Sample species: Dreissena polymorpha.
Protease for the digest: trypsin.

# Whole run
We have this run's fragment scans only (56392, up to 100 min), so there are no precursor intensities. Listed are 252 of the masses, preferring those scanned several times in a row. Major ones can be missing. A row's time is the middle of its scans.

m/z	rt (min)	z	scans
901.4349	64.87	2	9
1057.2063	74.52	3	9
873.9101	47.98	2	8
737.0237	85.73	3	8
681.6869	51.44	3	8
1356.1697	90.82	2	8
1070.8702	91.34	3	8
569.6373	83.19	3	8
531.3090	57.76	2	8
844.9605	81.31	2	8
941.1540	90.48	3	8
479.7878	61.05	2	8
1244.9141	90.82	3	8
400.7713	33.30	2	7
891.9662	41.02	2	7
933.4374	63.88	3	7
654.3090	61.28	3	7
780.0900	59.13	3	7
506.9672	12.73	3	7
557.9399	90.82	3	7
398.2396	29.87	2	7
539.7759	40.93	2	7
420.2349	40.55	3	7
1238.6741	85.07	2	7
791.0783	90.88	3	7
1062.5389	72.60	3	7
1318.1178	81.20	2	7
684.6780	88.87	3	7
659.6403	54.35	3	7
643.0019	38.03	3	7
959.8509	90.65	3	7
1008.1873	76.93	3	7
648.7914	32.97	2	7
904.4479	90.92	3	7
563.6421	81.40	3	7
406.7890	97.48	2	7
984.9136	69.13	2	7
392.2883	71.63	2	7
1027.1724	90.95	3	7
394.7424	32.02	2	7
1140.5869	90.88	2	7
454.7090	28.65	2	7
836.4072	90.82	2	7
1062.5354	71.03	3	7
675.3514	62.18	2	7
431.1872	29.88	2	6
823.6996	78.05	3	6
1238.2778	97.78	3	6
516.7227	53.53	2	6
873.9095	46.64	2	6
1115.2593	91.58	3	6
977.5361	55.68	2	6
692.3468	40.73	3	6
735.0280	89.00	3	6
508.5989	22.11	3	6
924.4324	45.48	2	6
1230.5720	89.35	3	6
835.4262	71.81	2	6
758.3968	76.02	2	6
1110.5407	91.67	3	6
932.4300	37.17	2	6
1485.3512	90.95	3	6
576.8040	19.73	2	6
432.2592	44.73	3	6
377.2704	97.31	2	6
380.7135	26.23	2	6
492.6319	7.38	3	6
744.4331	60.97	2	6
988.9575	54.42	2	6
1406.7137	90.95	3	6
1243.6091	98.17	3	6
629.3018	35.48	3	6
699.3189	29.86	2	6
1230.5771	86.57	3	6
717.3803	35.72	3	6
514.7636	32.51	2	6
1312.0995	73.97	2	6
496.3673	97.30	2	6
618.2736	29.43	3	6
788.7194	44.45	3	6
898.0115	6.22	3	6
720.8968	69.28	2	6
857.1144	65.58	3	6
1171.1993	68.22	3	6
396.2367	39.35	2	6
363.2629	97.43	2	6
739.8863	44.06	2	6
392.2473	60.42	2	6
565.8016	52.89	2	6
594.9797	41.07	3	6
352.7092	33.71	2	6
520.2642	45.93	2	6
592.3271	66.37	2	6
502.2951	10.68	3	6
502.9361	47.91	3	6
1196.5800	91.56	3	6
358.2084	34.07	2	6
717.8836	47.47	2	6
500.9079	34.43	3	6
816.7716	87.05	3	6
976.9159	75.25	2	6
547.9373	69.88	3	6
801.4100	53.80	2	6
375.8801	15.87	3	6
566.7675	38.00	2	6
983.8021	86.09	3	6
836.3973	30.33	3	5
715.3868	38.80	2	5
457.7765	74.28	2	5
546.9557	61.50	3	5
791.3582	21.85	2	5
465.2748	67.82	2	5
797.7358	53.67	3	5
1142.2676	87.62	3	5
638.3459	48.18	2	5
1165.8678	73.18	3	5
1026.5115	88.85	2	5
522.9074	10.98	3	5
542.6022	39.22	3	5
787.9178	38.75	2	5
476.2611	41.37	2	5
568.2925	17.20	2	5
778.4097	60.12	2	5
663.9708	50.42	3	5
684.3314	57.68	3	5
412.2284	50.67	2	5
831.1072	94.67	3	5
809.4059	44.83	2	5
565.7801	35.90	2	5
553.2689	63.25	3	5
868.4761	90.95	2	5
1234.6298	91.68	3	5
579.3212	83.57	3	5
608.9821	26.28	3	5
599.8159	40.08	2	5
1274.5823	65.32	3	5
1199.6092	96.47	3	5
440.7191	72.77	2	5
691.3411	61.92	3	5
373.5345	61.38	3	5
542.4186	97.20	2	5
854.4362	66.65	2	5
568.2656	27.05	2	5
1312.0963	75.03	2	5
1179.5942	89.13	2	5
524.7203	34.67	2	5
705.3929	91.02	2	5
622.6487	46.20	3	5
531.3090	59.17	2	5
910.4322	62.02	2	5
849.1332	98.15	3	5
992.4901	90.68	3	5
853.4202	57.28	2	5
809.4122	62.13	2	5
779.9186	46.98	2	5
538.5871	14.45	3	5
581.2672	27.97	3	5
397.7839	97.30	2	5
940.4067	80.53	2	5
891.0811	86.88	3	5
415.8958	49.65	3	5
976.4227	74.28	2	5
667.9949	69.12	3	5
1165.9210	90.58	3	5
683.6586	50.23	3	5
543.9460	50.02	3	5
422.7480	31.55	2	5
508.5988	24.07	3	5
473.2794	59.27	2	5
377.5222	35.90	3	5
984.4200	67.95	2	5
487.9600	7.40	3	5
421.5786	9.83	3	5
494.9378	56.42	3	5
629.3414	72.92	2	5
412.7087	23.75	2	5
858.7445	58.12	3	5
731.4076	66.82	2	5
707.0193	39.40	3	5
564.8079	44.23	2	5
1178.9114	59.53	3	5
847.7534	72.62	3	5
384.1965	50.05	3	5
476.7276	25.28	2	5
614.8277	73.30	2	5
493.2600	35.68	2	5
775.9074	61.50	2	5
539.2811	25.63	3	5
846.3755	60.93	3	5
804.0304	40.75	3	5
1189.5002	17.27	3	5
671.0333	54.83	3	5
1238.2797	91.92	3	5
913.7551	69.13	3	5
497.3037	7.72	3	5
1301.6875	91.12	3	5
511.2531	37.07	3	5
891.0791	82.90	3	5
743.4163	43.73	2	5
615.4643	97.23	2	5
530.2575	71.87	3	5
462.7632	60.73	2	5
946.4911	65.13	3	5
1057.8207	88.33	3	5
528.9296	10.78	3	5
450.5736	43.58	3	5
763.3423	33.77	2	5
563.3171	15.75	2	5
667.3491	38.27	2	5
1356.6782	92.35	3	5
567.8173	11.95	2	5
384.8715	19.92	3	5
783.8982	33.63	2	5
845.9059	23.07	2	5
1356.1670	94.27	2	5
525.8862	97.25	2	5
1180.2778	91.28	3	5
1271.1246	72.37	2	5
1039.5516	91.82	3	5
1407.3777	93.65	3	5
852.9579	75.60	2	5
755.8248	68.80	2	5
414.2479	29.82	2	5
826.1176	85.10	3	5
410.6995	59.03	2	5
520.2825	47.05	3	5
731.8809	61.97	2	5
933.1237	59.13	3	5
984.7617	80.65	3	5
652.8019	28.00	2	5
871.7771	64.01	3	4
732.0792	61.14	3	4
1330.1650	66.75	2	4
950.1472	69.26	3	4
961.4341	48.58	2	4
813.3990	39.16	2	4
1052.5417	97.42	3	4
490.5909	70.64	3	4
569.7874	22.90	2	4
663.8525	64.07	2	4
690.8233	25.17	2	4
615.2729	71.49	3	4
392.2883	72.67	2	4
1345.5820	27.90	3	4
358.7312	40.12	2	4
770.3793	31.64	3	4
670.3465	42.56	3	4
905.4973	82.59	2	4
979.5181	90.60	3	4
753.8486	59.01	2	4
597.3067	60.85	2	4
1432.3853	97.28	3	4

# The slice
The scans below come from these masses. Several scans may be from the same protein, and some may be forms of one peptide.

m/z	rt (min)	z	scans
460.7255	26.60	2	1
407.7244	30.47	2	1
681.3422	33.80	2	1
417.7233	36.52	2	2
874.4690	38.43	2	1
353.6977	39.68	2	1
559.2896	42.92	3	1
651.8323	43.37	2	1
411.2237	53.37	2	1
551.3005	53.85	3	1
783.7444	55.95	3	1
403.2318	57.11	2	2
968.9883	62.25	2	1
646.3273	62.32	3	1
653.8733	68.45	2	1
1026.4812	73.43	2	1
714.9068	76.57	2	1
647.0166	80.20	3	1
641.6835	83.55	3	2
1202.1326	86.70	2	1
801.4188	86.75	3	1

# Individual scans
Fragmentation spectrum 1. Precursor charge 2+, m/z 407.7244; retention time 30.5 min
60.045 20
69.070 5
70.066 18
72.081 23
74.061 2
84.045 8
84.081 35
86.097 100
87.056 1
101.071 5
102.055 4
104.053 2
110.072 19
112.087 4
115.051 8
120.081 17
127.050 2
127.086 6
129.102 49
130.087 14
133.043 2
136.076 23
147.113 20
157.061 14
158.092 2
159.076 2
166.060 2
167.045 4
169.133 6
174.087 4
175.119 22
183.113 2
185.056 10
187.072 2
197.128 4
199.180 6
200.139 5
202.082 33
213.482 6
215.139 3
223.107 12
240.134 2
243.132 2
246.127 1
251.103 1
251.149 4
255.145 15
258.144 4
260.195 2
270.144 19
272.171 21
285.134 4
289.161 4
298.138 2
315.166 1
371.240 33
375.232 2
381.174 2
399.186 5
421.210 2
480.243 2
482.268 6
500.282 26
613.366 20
Labelled peaks:
- immonium L/I, 86.097
- b2, 202.082
- y3, 371.240
- y4, 500.282
- immonium V, 72.081
- y1, 175.119
- y2, 272.171
- y5, 613.366
- a1, 60.045
- immonium P, 70.066
- y2-NH3, 255.145
- b2-NH3, 185.056
- immonium E-H2O, 84.045
- y4-H2O, 482.268
- internal VP-CO, 169.133
- a2, 174.087
- internal VP, 197.128
- immonium R-NH3, 112.087
- immonium E, 102.055
- internal LE-CO, 215.139
- internal LE, 243.132
- b3-NH3, 298.138
- y1-NH3, 158.092
- immonium N, 87.056
- b3, 315.166
Proposed peptide: SNLEVPR (0.99)
Source protein: Regulator of G-protein signaling 7 (DPMN_034342, A0A9D4M6N8)

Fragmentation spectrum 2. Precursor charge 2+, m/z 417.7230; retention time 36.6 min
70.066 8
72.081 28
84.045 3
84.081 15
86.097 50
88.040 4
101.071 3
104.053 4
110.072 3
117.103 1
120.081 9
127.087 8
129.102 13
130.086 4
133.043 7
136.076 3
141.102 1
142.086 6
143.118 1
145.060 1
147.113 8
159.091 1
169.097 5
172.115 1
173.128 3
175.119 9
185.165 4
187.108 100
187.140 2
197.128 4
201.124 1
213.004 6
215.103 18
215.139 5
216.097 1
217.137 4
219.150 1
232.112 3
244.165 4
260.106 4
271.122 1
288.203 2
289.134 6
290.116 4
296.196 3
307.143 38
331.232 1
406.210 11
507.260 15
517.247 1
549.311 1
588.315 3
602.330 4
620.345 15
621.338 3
Labelled peaks:
- a2, 187.108
- immonium L/I, 86.097
- y2, 307.143
- immonium V, 72.081
- b2, 215.103
- immonium K-NH3, 84.081
- y5, 620.345
- y4, 507.260
- y1-H2O, 129.102
- y3, 406.210
- y1, 147.113
- immonium C(cam), 133.043
- y2-H2O, 289.134
- internal LT, 215.139
- internal VC[Carbamidomethyl], 260.106
- y1-NH3, 130.086
- internal LT-H2O, 197.128
- y2-NH3, 290.116
- a1, 88.040
- y5-H2O, 602.330
- internal VC[Carbamidomethyl]-CO, 232.112
- internal TV-CO, 173.128
- internal TV, 201.124
Proposed peptide: DVLTVC[Carbamidomethyl]K (0.90)
Source protein: ATP synthase subunit gamma (DPMN_016351, A0A9D4N9K0)

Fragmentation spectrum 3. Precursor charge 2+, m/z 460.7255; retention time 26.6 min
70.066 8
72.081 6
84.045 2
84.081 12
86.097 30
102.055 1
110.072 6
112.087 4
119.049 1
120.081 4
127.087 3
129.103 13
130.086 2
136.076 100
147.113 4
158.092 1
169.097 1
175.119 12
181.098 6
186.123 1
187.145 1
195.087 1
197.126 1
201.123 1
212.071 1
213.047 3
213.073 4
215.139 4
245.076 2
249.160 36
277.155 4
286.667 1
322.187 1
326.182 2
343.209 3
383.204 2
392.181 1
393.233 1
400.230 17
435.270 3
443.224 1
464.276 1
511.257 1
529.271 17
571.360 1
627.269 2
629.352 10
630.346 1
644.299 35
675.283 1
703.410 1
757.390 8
Labelled peaks:
- immonium Y, 136.076
- a2, 249.160
- y6, 644.299
- immonium L/I, 86.097
- y4, 400.230
- y5, 529.271
- y1, 175.119
- y7, 757.390
- immonium P, 70.066
- immonium R-NH3, 112.087
- b2, 277.155
- y3, 343.209
- y4-NH3, 383.204
- y6-NH3, 627.269
- immonium E-H2O, 84.045
- y3-NH3, 326.182
- internal DE, 245.076
- y1-NH3, 158.092
- immonium E, 102.055
- y5-H2O, 511.257
- b3, 392.181
- internal PA, 169.097
Proposed peptide: YLDEGPAR (0.99)
Source protein: Regulator of G-protein signaling 7 (DPMN_034342, A0A9D4M6N8)

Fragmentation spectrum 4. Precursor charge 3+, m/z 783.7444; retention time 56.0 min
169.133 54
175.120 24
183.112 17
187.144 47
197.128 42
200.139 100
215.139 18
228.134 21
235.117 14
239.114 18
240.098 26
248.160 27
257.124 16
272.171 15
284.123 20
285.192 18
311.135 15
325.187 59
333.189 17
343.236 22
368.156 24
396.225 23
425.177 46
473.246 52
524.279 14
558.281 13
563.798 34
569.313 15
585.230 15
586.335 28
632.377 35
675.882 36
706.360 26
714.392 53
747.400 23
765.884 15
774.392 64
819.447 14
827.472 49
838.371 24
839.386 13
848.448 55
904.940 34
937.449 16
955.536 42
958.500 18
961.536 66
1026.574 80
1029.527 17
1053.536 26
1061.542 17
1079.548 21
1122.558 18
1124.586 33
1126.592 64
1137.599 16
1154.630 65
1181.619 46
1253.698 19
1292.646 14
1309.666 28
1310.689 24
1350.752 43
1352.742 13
Labelled peaks:
- a2, 200.139
- y16^2, 904.940
- y10, 1124.586
- y2, 248.160
- y9, 1053.536
- y6, 706.360
- b4-NH3, 396.225
- y3-H2O, 343.236
- b2, 228.134
- y19^2, 1061.542
- b14^2, 765.884
- y7, 819.447
Proposed peptide: NIGKKPPNFNDASFISEEITK (0.90)
Source protein: ATP synthase subunit gamma (DPMN_016351, A0A9D4N9K0)

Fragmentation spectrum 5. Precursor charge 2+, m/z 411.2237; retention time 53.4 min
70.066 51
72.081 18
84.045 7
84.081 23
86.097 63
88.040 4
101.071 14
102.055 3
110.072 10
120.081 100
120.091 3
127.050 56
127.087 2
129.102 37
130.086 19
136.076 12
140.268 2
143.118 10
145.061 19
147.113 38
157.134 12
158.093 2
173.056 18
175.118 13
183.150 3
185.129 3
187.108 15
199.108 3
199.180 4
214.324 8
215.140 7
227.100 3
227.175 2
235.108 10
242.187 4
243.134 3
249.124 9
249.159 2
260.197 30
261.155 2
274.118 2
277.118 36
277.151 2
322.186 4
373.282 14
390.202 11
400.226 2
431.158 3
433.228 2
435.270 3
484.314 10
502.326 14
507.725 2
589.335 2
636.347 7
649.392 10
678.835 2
Labelled peaks:
- immonium F, 120.081
- immonium L/I, 86.097
- y1, 147.113
- y1-H2O, 129.102
- internal FE, 277.118
- y2, 260.197
- immonium K-NH3, 84.081
- y1-NH3, 130.086
- a2, 145.061
- b2, 173.056
- y4, 502.326
- y3, 373.282
- internal FEI, 390.202
- y5, 649.392
- y4-H2O, 484.314
- internal FE-CO, 249.124
- internal EI-CO, 215.140
- immonium E-H2O, 84.045
- immonium D, 88.040
- internal IL-CO, 199.180
- y2-H2O, 242.187
- b4-H2O, 431.158
- internal EI, 243.134
- immonium E, 102.055
- internal IL, 227.175
Proposed peptide: GDFEILK (0.99)
Source protein: sphingomyelin phosphodiesterase (DPMN_054441, A0A9D4HR82)

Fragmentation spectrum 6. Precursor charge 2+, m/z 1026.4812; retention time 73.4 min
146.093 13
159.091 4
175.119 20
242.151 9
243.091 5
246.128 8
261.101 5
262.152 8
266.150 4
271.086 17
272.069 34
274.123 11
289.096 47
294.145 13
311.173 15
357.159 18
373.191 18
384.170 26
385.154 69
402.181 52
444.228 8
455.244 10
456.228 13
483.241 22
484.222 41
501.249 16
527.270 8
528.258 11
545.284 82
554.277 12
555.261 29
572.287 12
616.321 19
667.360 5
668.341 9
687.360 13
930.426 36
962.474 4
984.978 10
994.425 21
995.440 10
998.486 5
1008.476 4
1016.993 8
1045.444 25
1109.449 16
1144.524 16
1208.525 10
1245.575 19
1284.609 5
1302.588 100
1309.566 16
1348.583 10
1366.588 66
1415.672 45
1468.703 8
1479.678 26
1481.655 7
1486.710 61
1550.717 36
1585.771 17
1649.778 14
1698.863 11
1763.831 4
Labelled peaks: no ion series assigned
Proposed peptide: unidentified

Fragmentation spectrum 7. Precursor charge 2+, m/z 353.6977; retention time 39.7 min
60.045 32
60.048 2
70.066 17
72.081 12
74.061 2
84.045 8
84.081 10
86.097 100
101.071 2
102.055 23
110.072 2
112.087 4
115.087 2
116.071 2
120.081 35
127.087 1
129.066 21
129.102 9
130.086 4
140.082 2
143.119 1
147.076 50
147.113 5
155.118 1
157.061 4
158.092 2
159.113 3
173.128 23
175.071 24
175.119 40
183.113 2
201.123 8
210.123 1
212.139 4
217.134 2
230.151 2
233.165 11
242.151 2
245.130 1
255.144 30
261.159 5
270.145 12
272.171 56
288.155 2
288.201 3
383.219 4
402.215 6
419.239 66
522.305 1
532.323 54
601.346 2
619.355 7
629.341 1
Labelled peaks: no ion series assigned
Proposed peptide: none found

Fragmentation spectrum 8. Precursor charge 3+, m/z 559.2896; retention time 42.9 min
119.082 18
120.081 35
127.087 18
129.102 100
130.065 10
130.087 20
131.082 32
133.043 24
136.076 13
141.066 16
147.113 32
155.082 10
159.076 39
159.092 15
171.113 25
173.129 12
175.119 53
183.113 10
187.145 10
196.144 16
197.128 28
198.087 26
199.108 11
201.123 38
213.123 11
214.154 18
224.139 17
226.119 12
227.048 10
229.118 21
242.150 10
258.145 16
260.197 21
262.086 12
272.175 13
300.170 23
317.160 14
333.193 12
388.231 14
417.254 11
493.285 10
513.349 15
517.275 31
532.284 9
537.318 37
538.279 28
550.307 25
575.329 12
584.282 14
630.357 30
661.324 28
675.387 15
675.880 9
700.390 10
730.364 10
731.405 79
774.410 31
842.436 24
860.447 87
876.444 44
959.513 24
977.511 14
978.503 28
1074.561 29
Labelled peaks:
- y1-H2O, 129.102
- y7, 876.444
- y1, 147.113
- y13^2, 774.410
- y9, 1074.561
- immonium C(cam), 133.043
- y1-NH3, 130.087
- a2, 214.154
- b2-H2O, 224.139
- immonium W, 159.092
- y8, 977.511
- b5-H2O, 584.282
- y4, 575.329
- y2, 333.193
- b2, 242.150
Proposed peptide: QLVTC[Carbamidomethyl]PTSDVNKWK (0.99)
Source protein: Regulator of G-protein signaling 7 (DPMN_034342, A0A9D4M6N8)

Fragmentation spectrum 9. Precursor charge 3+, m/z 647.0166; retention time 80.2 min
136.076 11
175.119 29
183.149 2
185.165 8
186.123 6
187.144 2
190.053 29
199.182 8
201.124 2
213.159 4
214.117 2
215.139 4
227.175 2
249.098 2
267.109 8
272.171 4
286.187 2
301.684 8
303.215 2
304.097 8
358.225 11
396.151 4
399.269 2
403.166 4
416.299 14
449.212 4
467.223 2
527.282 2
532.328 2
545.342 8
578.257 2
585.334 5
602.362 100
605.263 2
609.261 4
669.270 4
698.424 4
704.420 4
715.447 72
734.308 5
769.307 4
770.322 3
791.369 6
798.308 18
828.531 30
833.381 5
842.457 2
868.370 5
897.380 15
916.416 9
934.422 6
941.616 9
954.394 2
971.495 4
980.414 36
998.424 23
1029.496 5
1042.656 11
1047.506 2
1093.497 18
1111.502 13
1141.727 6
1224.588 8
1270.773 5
Labelled peaks:
- y5, 602.362
- y6, 715.447
- b8-H2O, 980.414
- y7, 828.531
- y1, 175.119
- b1, 190.053
- b8, 998.424
- b9-H2O, 1093.497
- b6, 798.308
- b7, 897.380
- y3, 416.299
- b9, 1111.502
- y9, 1042.656
- y6^2, 358.225
- y8, 941.616
- internal LL-CO, 199.182
- b2, 304.097
- internal EH, 267.109
- y5^2, 301.684
- y4, 545.342
- b10, 1224.588
- y10, 1141.727
- internal NV-CO, 186.123
- b8-CH4SO, 934.422
- b7-CH4SO, 833.381
- y5-NH3, 585.334
- b6-CH4SO, 734.308
- y11, 1270.773
- b5, 669.270
- b3, 403.166
- y6-NH3, 698.424
- internal EHE, 396.151
- y12^2, 704.420
- internal TL, 215.139
- internal VT, 201.124
- y2, 303.215
- internal EH-H2O, 249.098
- internal HEVT, 467.223
- y3-NH3, 399.269
- internal TL-CO, 187.144
- internal LL, 227.175
- b9-CH4SO, 1047.506
- y2-NH3, 286.187
- internal NV, 214.117
Proposed peptide: [Acetyl]-M[Oxidation]NVEHEVTLLIGEIKR (0.99)
Source protein: Costars domain-containing protein (DPMN_127654, A0A9D4GY55)

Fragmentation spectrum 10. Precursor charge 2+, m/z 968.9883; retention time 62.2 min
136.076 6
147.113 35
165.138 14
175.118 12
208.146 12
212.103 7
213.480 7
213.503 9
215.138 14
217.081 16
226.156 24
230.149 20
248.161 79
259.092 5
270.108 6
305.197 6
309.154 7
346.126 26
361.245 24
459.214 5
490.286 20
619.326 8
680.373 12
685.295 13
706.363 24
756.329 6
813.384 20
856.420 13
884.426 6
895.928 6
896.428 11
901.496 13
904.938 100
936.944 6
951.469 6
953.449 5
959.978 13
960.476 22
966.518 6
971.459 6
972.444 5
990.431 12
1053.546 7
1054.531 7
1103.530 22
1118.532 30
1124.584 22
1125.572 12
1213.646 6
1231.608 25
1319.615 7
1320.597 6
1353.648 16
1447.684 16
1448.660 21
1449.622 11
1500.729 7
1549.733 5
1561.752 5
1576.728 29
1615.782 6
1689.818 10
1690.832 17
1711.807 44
Relative to scan 4, this peptide measures about 412.25 Da lighter. Recurring here: scan 4's y2, y6, y9, y10 and y16^2.
Labelled peaks:
- y16^2, 904.938
- y2, 248.161
- y15, 1711.807
- y1, 147.113
- b10, 1118.532
- b14, 1576.728
- internal SEE, 346.126
- b11, 1231.608
- y6, 706.363
- b2, 226.156
- y3, 361.245
- y10, 1124.584
- precursor-NH3^2, 960.476
- y4, 490.286
- b7, 813.384
- y2-H2O, 230.149
- b15 13C, 1690.832
- internal SE, 217.081
- b13, 1447.684
- y12, 1353.648
- internal IT, 215.138
- internal PPNFND, 685.295
- precursor-H2O^2, 959.978
- y15^2, 856.420
- b2-H2O, 208.146
- y16-NH3^2, 896.428
- b15, 1689.818
- y5, 619.326
- internal PPN, 309.154
- y9, 1053.546
- y13, 1500.729
- internal PN, 212.103
- b9, 971.459
- b8, 884.426
- b16^2, 895.928
- b3-H2O, 305.197
- y8, 966.518
- b9-H2O, 953.449
- internal EE, 259.092
Proposed peptide: KPPNFNDASFISEEITK (0.99)
Source protein: ATP synthase subunit gamma (DPMN_016351, A0A9D4N9K0)

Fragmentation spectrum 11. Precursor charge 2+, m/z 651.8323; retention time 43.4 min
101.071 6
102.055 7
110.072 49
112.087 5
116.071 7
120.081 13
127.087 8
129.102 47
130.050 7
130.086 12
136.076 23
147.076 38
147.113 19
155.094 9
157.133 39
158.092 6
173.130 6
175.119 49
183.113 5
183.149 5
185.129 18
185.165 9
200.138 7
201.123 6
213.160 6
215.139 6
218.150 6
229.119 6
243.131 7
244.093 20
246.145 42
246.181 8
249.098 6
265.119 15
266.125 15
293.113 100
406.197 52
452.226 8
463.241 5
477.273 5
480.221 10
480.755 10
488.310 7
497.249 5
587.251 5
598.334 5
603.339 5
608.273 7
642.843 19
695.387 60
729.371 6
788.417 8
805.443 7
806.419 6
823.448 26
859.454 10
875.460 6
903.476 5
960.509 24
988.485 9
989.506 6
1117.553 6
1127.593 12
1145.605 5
Labelled peaks:
- y5, 695.387
- immonium H, 110.072
- y1, 175.119
- y6, 823.448
- y7, 960.509
- immonium Y, 136.076
- b3, 244.093
- immonium F, 120.081
- y7^2, 480.755
- b5, 480.221
- a5, 452.226
- b6, 608.273
- y6-NH3, 806.419
- immonium Q, 101.071
- y1-NH3, 158.092
- y4, 598.334
- immonium R-NH3, 112.087
Proposed peptide: GDAVHQPFYIR (0.99)
Source protein: Uncharacterized protein (DPMN_029014, A0A9D4REV8)

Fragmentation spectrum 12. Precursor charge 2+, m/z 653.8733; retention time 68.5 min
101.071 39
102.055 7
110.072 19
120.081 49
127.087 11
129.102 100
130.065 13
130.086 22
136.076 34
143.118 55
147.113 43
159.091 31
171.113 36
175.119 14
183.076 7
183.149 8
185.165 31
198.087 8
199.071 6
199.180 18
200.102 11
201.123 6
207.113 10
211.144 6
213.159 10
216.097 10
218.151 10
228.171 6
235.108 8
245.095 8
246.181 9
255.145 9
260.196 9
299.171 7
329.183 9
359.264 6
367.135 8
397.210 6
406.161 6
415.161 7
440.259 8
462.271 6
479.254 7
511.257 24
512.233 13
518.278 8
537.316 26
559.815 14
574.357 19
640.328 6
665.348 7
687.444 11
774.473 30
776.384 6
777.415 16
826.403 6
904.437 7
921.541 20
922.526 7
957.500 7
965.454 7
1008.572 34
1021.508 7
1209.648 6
Labelled peaks:
- y1-H2O, 129.102
- a2, 143.118
- immonium F, 120.081
- y1, 147.113
- immonium Q, 101.071
- b2, 171.113
- y9, 1008.572
- y7, 774.473
- y1-NH3, 130.086
- y8, 921.541
- y5, 574.357
- y10-H2O^2, 559.815
- y6, 687.444
- internal LSQ, 329.183
- y2, 246.181
- b3, 299.171
- y2-H2O, 228.171
- y3, 359.264
Proposed peptide: VAQSFSLSQLVK (0.99)
Source protein: sphingomyelin phosphodiesterase (DPMN_054441, A0A9D4HR82)

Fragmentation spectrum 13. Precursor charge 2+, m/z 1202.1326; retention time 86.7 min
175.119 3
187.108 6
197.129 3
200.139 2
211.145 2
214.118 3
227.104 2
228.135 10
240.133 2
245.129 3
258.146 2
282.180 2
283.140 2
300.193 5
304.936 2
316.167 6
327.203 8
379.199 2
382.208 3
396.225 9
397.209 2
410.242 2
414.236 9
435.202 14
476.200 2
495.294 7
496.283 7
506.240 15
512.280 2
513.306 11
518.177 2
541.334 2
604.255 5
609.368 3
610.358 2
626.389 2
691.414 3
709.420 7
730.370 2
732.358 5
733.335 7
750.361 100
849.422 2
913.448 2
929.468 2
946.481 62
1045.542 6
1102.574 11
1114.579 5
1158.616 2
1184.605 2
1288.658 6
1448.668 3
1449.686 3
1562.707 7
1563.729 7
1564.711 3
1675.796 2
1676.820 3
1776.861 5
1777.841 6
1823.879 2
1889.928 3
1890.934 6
Labelled peaks:
- y6, 750.361
- y8, 946.481
- y4, 506.240
- y3, 435.202
- b5, 513.306
- y10, 1102.574
- internal IN, 228.135
- b4-H2O, 396.225
- b4, 414.236
- internal VIN, 327.203
- b5-NH3, 496.283
- b5-H2O, 495.294
- y13, 1562.707
- y6-NH3, 733.335
- b7-H2O, 709.420
- y9, 1045.542
- b2, 187.108
- y11, 1288.658
- internal PFA, 316.167
- y16 13C, 1890.934
- internal PFAC[Carbamidomethyl]Q, 604.255
- y15, 1776.861
- b10, 1114.579
- b3, 300.193
- internal NV, 214.118
- y16, 1889.928
- internal VP, 197.129
- y12, 1448.668
- b6-NH3, 609.368
- internal PF, 245.129
- y14, 1675.796
- internal PFAC[Carbamidomethyl], 476.200
- internal IN-CO, 200.139
- b6, 626.389
- b3-H2O, 282.180
- y2-NH3, 258.146
- b4-NH3, 397.209
- y8-NH3, 929.468
- y7, 849.422
Proposed peptide: SVINVLTLNC[Carbamidomethyl]WGVPVPFAC[Carbamidomethyl]QK isolated at M+1 (0.90)
Source protein: sphingomyelin phosphodiesterase (DPMN_054441, A0A9D4HR82)

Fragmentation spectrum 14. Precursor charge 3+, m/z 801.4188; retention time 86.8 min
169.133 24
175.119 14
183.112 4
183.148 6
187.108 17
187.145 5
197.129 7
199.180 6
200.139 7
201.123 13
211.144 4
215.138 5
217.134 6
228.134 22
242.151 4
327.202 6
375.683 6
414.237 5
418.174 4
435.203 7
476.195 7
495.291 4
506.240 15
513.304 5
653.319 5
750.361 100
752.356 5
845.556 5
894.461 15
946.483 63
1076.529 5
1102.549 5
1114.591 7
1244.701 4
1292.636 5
Labelled peaks:
- y6, 750.361
- y8, 946.483
- internal VP-CO, 169.133
- internal IN, 228.134
- b2, 187.108
- y4, 506.240
- internal VP, 197.129
- y3, 435.203
- internal IN-CO, 200.139
- internal PFAC[Carbamidomethyl], 476.195
- b10, 1114.591
- y6^2, 375.683
- internal VIN, 327.202
- internal LT, 215.138
- b5, 513.304
- b4, 414.237
- internal LT-CO, 187.145
- b5-H2O, 495.291
- y3-NH3, 418.174
Proposed peptide: SVINVLTLNC[Carbamidomethyl]WGVPVPFAC[Carbamidomethyl]QK (0.90)
Source protein: sphingomyelin phosphodiesterase (DPMN_054441, A0A9D4HR82)

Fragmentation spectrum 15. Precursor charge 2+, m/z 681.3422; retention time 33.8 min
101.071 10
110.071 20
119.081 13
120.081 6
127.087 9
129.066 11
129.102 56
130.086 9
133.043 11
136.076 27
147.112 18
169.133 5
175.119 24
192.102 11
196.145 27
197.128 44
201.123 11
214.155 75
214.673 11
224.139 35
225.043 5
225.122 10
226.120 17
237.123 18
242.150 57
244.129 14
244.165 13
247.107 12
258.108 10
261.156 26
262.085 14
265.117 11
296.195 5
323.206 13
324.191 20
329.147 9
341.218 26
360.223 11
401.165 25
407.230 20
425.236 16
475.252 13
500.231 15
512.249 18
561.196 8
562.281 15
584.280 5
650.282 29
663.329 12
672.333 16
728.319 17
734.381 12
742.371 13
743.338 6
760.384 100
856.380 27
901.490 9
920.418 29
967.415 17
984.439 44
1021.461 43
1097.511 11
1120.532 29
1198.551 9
Relative to scan 8, this peptide measures about 314.18 Da lighter. Recurring here: scan 8's b2 and y1. Moved by the same mass: scan 8's y4 to 261.156 (y2 here), y7 to 562.281 (y5 here), y8 to 663.329 (y6 here), y9 to 760.384 (y7 here).
Labelled peaks:
- y7, 760.384
- a2, 214.155
- b2, 242.150
- y1-H2O, 129.102
- b9-H2O, 984.439
- y9, 1021.461
- b2-H2O, 224.139
- y8, 920.418
- y10, 1120.532
- b3, 341.218
- y2, 261.156
- internal PTSD, 401.165
- b3-NH3, 324.191
- y1, 147.112
- precursor-H2O^2, 672.333
- b4-NH3, 425.236
- y5, 562.281
- internal PTSDV, 500.231
- internal TC[Carbamidomethyl], 262.085
- y2-NH3, 244.129
- b3-H2O, 323.206
- y7-H2O, 742.371
- y4, 475.252
- y6, 663.329
- y3, 360.223
- immonium C(cam), 133.043
- internal VT, 201.123
- b2-NH3, 225.122
- a1, 101.071
- internal DVN, 329.147
- y1-NH3, 130.086
- b11-NH3, 1198.551
- b5-H2O, 584.280
Proposed peptide: QLVTC[Carbamidomethyl]PTSDVNK (0.99)
Source protein: Regulator of G-protein signaling 7 (DPMN_034342, A0A9D4M6N8)

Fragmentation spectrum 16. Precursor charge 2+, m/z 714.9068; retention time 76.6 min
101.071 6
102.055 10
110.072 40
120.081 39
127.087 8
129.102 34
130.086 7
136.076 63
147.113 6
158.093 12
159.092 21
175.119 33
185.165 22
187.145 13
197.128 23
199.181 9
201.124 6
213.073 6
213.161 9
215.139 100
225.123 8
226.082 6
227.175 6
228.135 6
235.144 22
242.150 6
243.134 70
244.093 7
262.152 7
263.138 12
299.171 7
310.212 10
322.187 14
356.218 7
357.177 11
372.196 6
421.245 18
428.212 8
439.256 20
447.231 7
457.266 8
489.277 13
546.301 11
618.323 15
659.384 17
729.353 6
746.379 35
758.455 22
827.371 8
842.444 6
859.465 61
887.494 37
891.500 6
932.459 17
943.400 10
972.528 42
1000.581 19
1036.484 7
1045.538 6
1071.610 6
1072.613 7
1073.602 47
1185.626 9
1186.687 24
Labelled peaks:
- a2, 215.139
- b2, 243.134
- y7, 859.465
- y9, 1073.602
- y6, 746.379
- y1, 175.119
- y10, 1186.687
- b4-H2O, 439.256
- y5, 618.323
- y4, 489.277
- y1-NH3, 158.093
- internal ENL, 357.177
- a1, 102.055
- internal II-CO, 199.181
- b4, 457.266
- b2-H2O, 225.123
- internal EN, 244.093
- y2, 262.152
- b3, 356.218
- internal LS, 201.124
- internal LQ, 242.150
- internal NL, 228.135
- y6-NH3, 729.353
- y7-NH3, 842.444
- internal EN-H2O, 226.082
- internal II, 227.175
- immonium Q, 101.071
Proposed peptide: EIITLLQENLSR (0.99)
Source protein: TBC1 domain family member 2B (DPMN_091590, A0A9D4QZD5)

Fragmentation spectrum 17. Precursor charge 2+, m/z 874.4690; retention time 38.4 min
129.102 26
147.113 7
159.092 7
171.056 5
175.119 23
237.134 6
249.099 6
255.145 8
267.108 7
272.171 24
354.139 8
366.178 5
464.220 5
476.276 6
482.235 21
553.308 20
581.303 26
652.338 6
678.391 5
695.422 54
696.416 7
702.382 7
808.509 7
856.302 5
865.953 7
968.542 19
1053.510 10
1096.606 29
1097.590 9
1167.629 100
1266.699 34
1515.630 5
Labelled peaks:
- y10, 1167.629
- y6, 695.422
- y11, 1266.699
- b5, 581.303
- y2, 272.171
- y1, 175.119
- b4, 482.235
- a5, 553.308
- y8, 968.542
- b9, 1053.510
- internal SEH, 354.139
- y2-NH3, 255.145
- y12^2, 702.382
- y7, 808.509
- precursor-NH3^2, 865.953
- internal EH, 267.108
- internal HV, 237.134
- internal EH-H2O, 249.099
- b6, 652.338
- internal EHV, 366.178
- y6-NH3, 678.391
- b4-H2O, 464.220
Proposed peptide: KSEHVAQC[Carbamidomethyl]IPLNVPR (0.99)
Source protein: Regulator of G-protein signaling 7 (DPMN_034342, A0A9D4M6N8)

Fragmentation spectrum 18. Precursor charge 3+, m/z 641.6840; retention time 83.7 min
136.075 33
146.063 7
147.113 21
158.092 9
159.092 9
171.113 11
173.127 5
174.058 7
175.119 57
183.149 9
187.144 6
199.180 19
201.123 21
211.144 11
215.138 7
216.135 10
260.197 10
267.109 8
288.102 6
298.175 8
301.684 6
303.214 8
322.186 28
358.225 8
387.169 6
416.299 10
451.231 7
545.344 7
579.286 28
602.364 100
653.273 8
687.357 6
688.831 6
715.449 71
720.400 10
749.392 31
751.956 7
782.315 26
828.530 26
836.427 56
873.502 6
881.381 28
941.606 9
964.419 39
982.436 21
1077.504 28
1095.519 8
Compared with scan 9, the neutral mass is about 16.00 Da lighter. The peaks in common include scan 9's y3, y4, y5, y5^2, y6, y6^2, y7 and y8. Moved by the same mass: scan 9's b1 to 174.058, b2 to 288.102, b3 to 387.169, b5 to 653.273, b6 to 782.315.
Labelled peaks:
- y5, 602.364
- y6, 715.449
- y1, 175.119
- b8-H2O, 964.419
- b7, 881.381
- b9-H2O, 1077.504
- y7, 828.530
- b6, 782.315
- b8, 982.436
- internal VT, 201.123
- internal IG, 171.113
- y3, 416.299
- y8, 941.606
- y1-NH3, 158.092
- y6^2, 358.225
- b9, 1095.519
- b5, 653.273
- y2, 303.214
- internal EH, 267.109
- b1, 174.058
- a1, 146.063
- internal TL, 215.138
- y4, 545.344
- internal TL-CO, 187.144
- y5^2, 301.684
- b2, 288.102
- b3, 387.169
- internal VT-CO, 173.127
Proposed peptide: [Acetyl]-MNVEHEVTLLIGEIKR (0.99)
Source protein: Costars domain-containing protein (DPMN_127654, A0A9D4GY55)

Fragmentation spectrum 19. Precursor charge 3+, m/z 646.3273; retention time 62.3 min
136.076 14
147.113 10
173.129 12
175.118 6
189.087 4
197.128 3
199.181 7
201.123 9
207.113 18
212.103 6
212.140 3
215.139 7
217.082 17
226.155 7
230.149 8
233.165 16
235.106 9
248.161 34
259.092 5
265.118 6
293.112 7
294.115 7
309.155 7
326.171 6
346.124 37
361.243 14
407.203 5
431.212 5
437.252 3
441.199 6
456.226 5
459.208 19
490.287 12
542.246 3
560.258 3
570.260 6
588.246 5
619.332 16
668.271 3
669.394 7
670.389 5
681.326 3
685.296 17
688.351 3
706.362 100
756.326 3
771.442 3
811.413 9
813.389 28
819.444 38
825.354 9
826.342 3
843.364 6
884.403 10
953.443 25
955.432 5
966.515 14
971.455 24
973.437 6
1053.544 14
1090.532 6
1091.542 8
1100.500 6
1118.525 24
The same neutral mass as scan 10, at another charge and at about the same time. Recurring here: that scan's y1, y2, y3, y4, y5, y6, y8 and y9.
Labelled peaks:
- y6, 706.362
- y7, 819.444
- internal SEE, 346.124
- y2, 248.161
- b7, 813.389
- b9-H2O, 953.443
- b9, 971.455
- b10, 1118.525
- internal ISEE, 459.208
- internal SF-CO, 207.113
- internal SE, 217.082
- internal PPNFND, 685.296
- y5, 619.332
- y8, 966.515
- y9, 1053.544
- y3, 361.243
- internal IS-CO, 173.129
- y4, 490.287
- y1, 147.113
- internal IS, 201.123
- internal SF, 235.106
- y2-H2O, 230.149
- a10 13C, 1091.542
- b2, 226.155
- internal IT, 215.139
- internal PPN, 309.155
- a10, 1090.532
- internal PN, 212.103
- internal EE, 259.092
- internal PPNF, 456.226
- internal SE-CO, 189.087
- internal IT-H2O, 197.128
- y6-H2O, 688.351
- b4, 437.252
Proposed peptide: KPPNFNDASFISEEITK (0.99)
Source protein: ATP synthase subunit gamma (DPMN_016351, A0A9D4N9K0)

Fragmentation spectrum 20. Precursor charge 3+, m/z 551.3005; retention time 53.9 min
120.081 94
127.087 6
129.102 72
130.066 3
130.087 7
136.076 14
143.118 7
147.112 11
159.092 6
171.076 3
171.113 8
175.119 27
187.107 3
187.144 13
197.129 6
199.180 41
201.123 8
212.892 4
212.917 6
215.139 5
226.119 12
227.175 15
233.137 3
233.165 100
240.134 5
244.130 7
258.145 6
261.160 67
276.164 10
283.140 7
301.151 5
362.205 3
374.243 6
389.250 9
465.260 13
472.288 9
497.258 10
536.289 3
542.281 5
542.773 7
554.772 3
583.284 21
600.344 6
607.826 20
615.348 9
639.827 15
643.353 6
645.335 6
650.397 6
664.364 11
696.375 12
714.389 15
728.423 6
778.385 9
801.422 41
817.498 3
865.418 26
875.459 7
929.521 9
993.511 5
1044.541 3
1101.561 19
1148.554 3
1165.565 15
Labelled peaks:
- a2, 233.165
- immonium F, 120.081
- b2, 261.160
- y7-CH4SO, 801.422
- internal LI-CO, 199.180
- y1, 175.119
- y7, 865.418
- y10^2, 583.284
- y11-CH4SO^2, 607.826
- y10-CH4SO, 1101.561
- y10, 1165.565
- y11^2, 639.827
- y6-CH4SO, 714.389
- internal LI, 227.175
- internal LT-CO, 187.144
- y8-CH4SO^2, 465.260
- y12^2, 696.375
- y2, 276.164
- y8^2, 497.258
- y3, 389.250
- y4-CH4SO, 472.288
- y8-CH4SO, 929.521
- y6, 778.385
- internal IG, 171.113
- internal DK, 244.130
- internal IG-CO, 143.118
- b3, 374.243
- y5-CH4SO, 600.344
- internal LT-H2O, 197.129
- y8, 993.511
- internal GDK, 301.151
- internal LT, 215.139
- y9^2, 554.772
- y9-CH4SO, 1044.541
- y4, 536.289
Proposed peptide: LFLIGDKSNQM[Oxidation]LTR (0.99)
Source protein: ATP synthase subunit gamma (DPMN_016351, A0A9D4N9K0)

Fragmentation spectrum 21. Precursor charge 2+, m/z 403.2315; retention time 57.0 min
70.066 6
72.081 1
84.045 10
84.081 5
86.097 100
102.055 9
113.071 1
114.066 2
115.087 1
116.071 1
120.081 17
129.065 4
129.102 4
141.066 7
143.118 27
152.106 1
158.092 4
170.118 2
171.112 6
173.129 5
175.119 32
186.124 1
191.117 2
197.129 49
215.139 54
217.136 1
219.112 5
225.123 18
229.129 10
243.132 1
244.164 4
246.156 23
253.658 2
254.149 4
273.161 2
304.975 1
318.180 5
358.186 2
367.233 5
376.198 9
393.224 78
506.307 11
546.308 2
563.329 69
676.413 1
Labelled peaks:
- immonium L/I, 86.097
- y3, 393.224
- y5, 563.329
- a2, 215.139
- y1, 175.119
- internal LG-CO, 143.118
- y2, 246.156
- b2-H2O, 225.123
- immonium F, 120.081
- y4, 506.307
- immonium E-H2O, 84.045
- y2-NH3, 229.129
- a1, 102.055
- y3-NH3, 376.198
- internal LG, 171.112
- internal GLF, 318.180
- internal FA, 219.112
- y1-NH3, 158.092
- internal FA-CO, 191.117
- y5-NH3, 546.308
- y4^2, 253.658
- b2, 243.132
- y6, 676.413
Proposed peptide: ELGLFAR (0.99)
Source protein: Uncharacterized protein (DPMN_037743, A0A9D4RPH0)

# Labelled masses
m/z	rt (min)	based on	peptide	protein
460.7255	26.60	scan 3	YLDEGPAR	Regulator of G-protein signaling 7 (A0A9D4M6N8)
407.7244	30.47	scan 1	SNLEVPR	Regulator of G-protein signaling 7 (A0A9D4M6N8)
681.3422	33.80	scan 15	QLVTC[Carbamidomethyl]PTSDVNK	Regulator of G-protein signaling 7 (A0A9D4M6N8)
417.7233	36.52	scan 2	DVLTVC[Carbamidomethyl]K	ATP synthase subunit gamma (A0A9D4N9K0)
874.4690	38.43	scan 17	KSEHVAQC[Carbamidomethyl]IPLNVPR	Regulator of G-protein signaling 7 (A0A9D4M6N8)
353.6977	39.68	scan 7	no label	-
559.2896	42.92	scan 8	QLVTC[Carbamidomethyl]PTSDVNKWK	Regulator of G-protein signaling 7 (A0A9D4M6N8)
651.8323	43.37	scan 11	GDAVHQPFYIR	Uncharacterized protein (A0A9D4REV8)
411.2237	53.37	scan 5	GDFEILK	sphingomyelin phosphodiesterase (A0A9D4HR82)
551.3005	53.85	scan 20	LFLIGDKSNQM[Oxidation]LTR	ATP synthase subunit gamma (A0A9D4N9K0)
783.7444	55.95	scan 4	NIGKKPPNFNDASFISEEITK	ATP synthase subunit gamma (A0A9D4N9K0)
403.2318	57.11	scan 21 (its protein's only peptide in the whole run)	ELGLFAR	Uncharacterized protein (A0A9D4RPH0) (rests on one peptide)
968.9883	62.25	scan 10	KPPNFNDASFISEEITK	ATP synthase subunit gamma (A0A9D4N9K0)
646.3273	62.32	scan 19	KPPNFNDASFISEEITK	ATP synthase subunit gamma (A0A9D4N9K0)
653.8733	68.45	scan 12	VAQSFSLSQLVK	sphingomyelin phosphodiesterase (A0A9D4HR82)
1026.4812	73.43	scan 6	no label	-
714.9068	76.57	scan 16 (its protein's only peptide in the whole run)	EIITLLQENLSR	TBC1 domain family member 2B (A0A9D4QZD5) (rests on one peptide)
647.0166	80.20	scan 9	[Acetyl]-M[Oxidation]NVEHEVTLLIGEIKR	Costars domain-containing protein (A0A9D4GY55)
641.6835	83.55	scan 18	[Acetyl]-MNVEHEVTLLIGEIKR	Costars domain-containing protein (A0A9D4GY55)
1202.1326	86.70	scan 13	SVINVLTLNC[Carbamidomethyl]WGVPVPFAC[Carbamidomethyl]QK isolated at M+1	sphingomyelin phosphodiesterase (A0A9D4HR82)
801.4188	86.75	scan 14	SVINVLTLNC[Carbamidomethyl]WGVPVPFAC[Carbamidomethyl]QK	sphingomyelin phosphodiesterase (A0A9D4HR82)

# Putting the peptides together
- Scans 1, 3, 8, 15 and 17: 5 peptides of Regulator of G-protein signaling 7 (DPMN_034342, A0A9D4M6N8). These scans cover residues 202-209, 341-354, 525-531 and 545-559 of its 570 residues.
- Scans 2, 4, 10, 19 and 20: 4 peptides of ATP synthase subunit gamma (DPMN_016351, A0A9D4N9K0). These scans cover residues 122-135 and 140-167 of its 289 residues.
- Scans 5, 12, 13 and 14: 3 peptides of sphingomyelin phosphodiesterase (DPMN_054441, A0A9D4HR82). These scans cover residues 5-25, 54-60 and 153-164 of its 391 residues.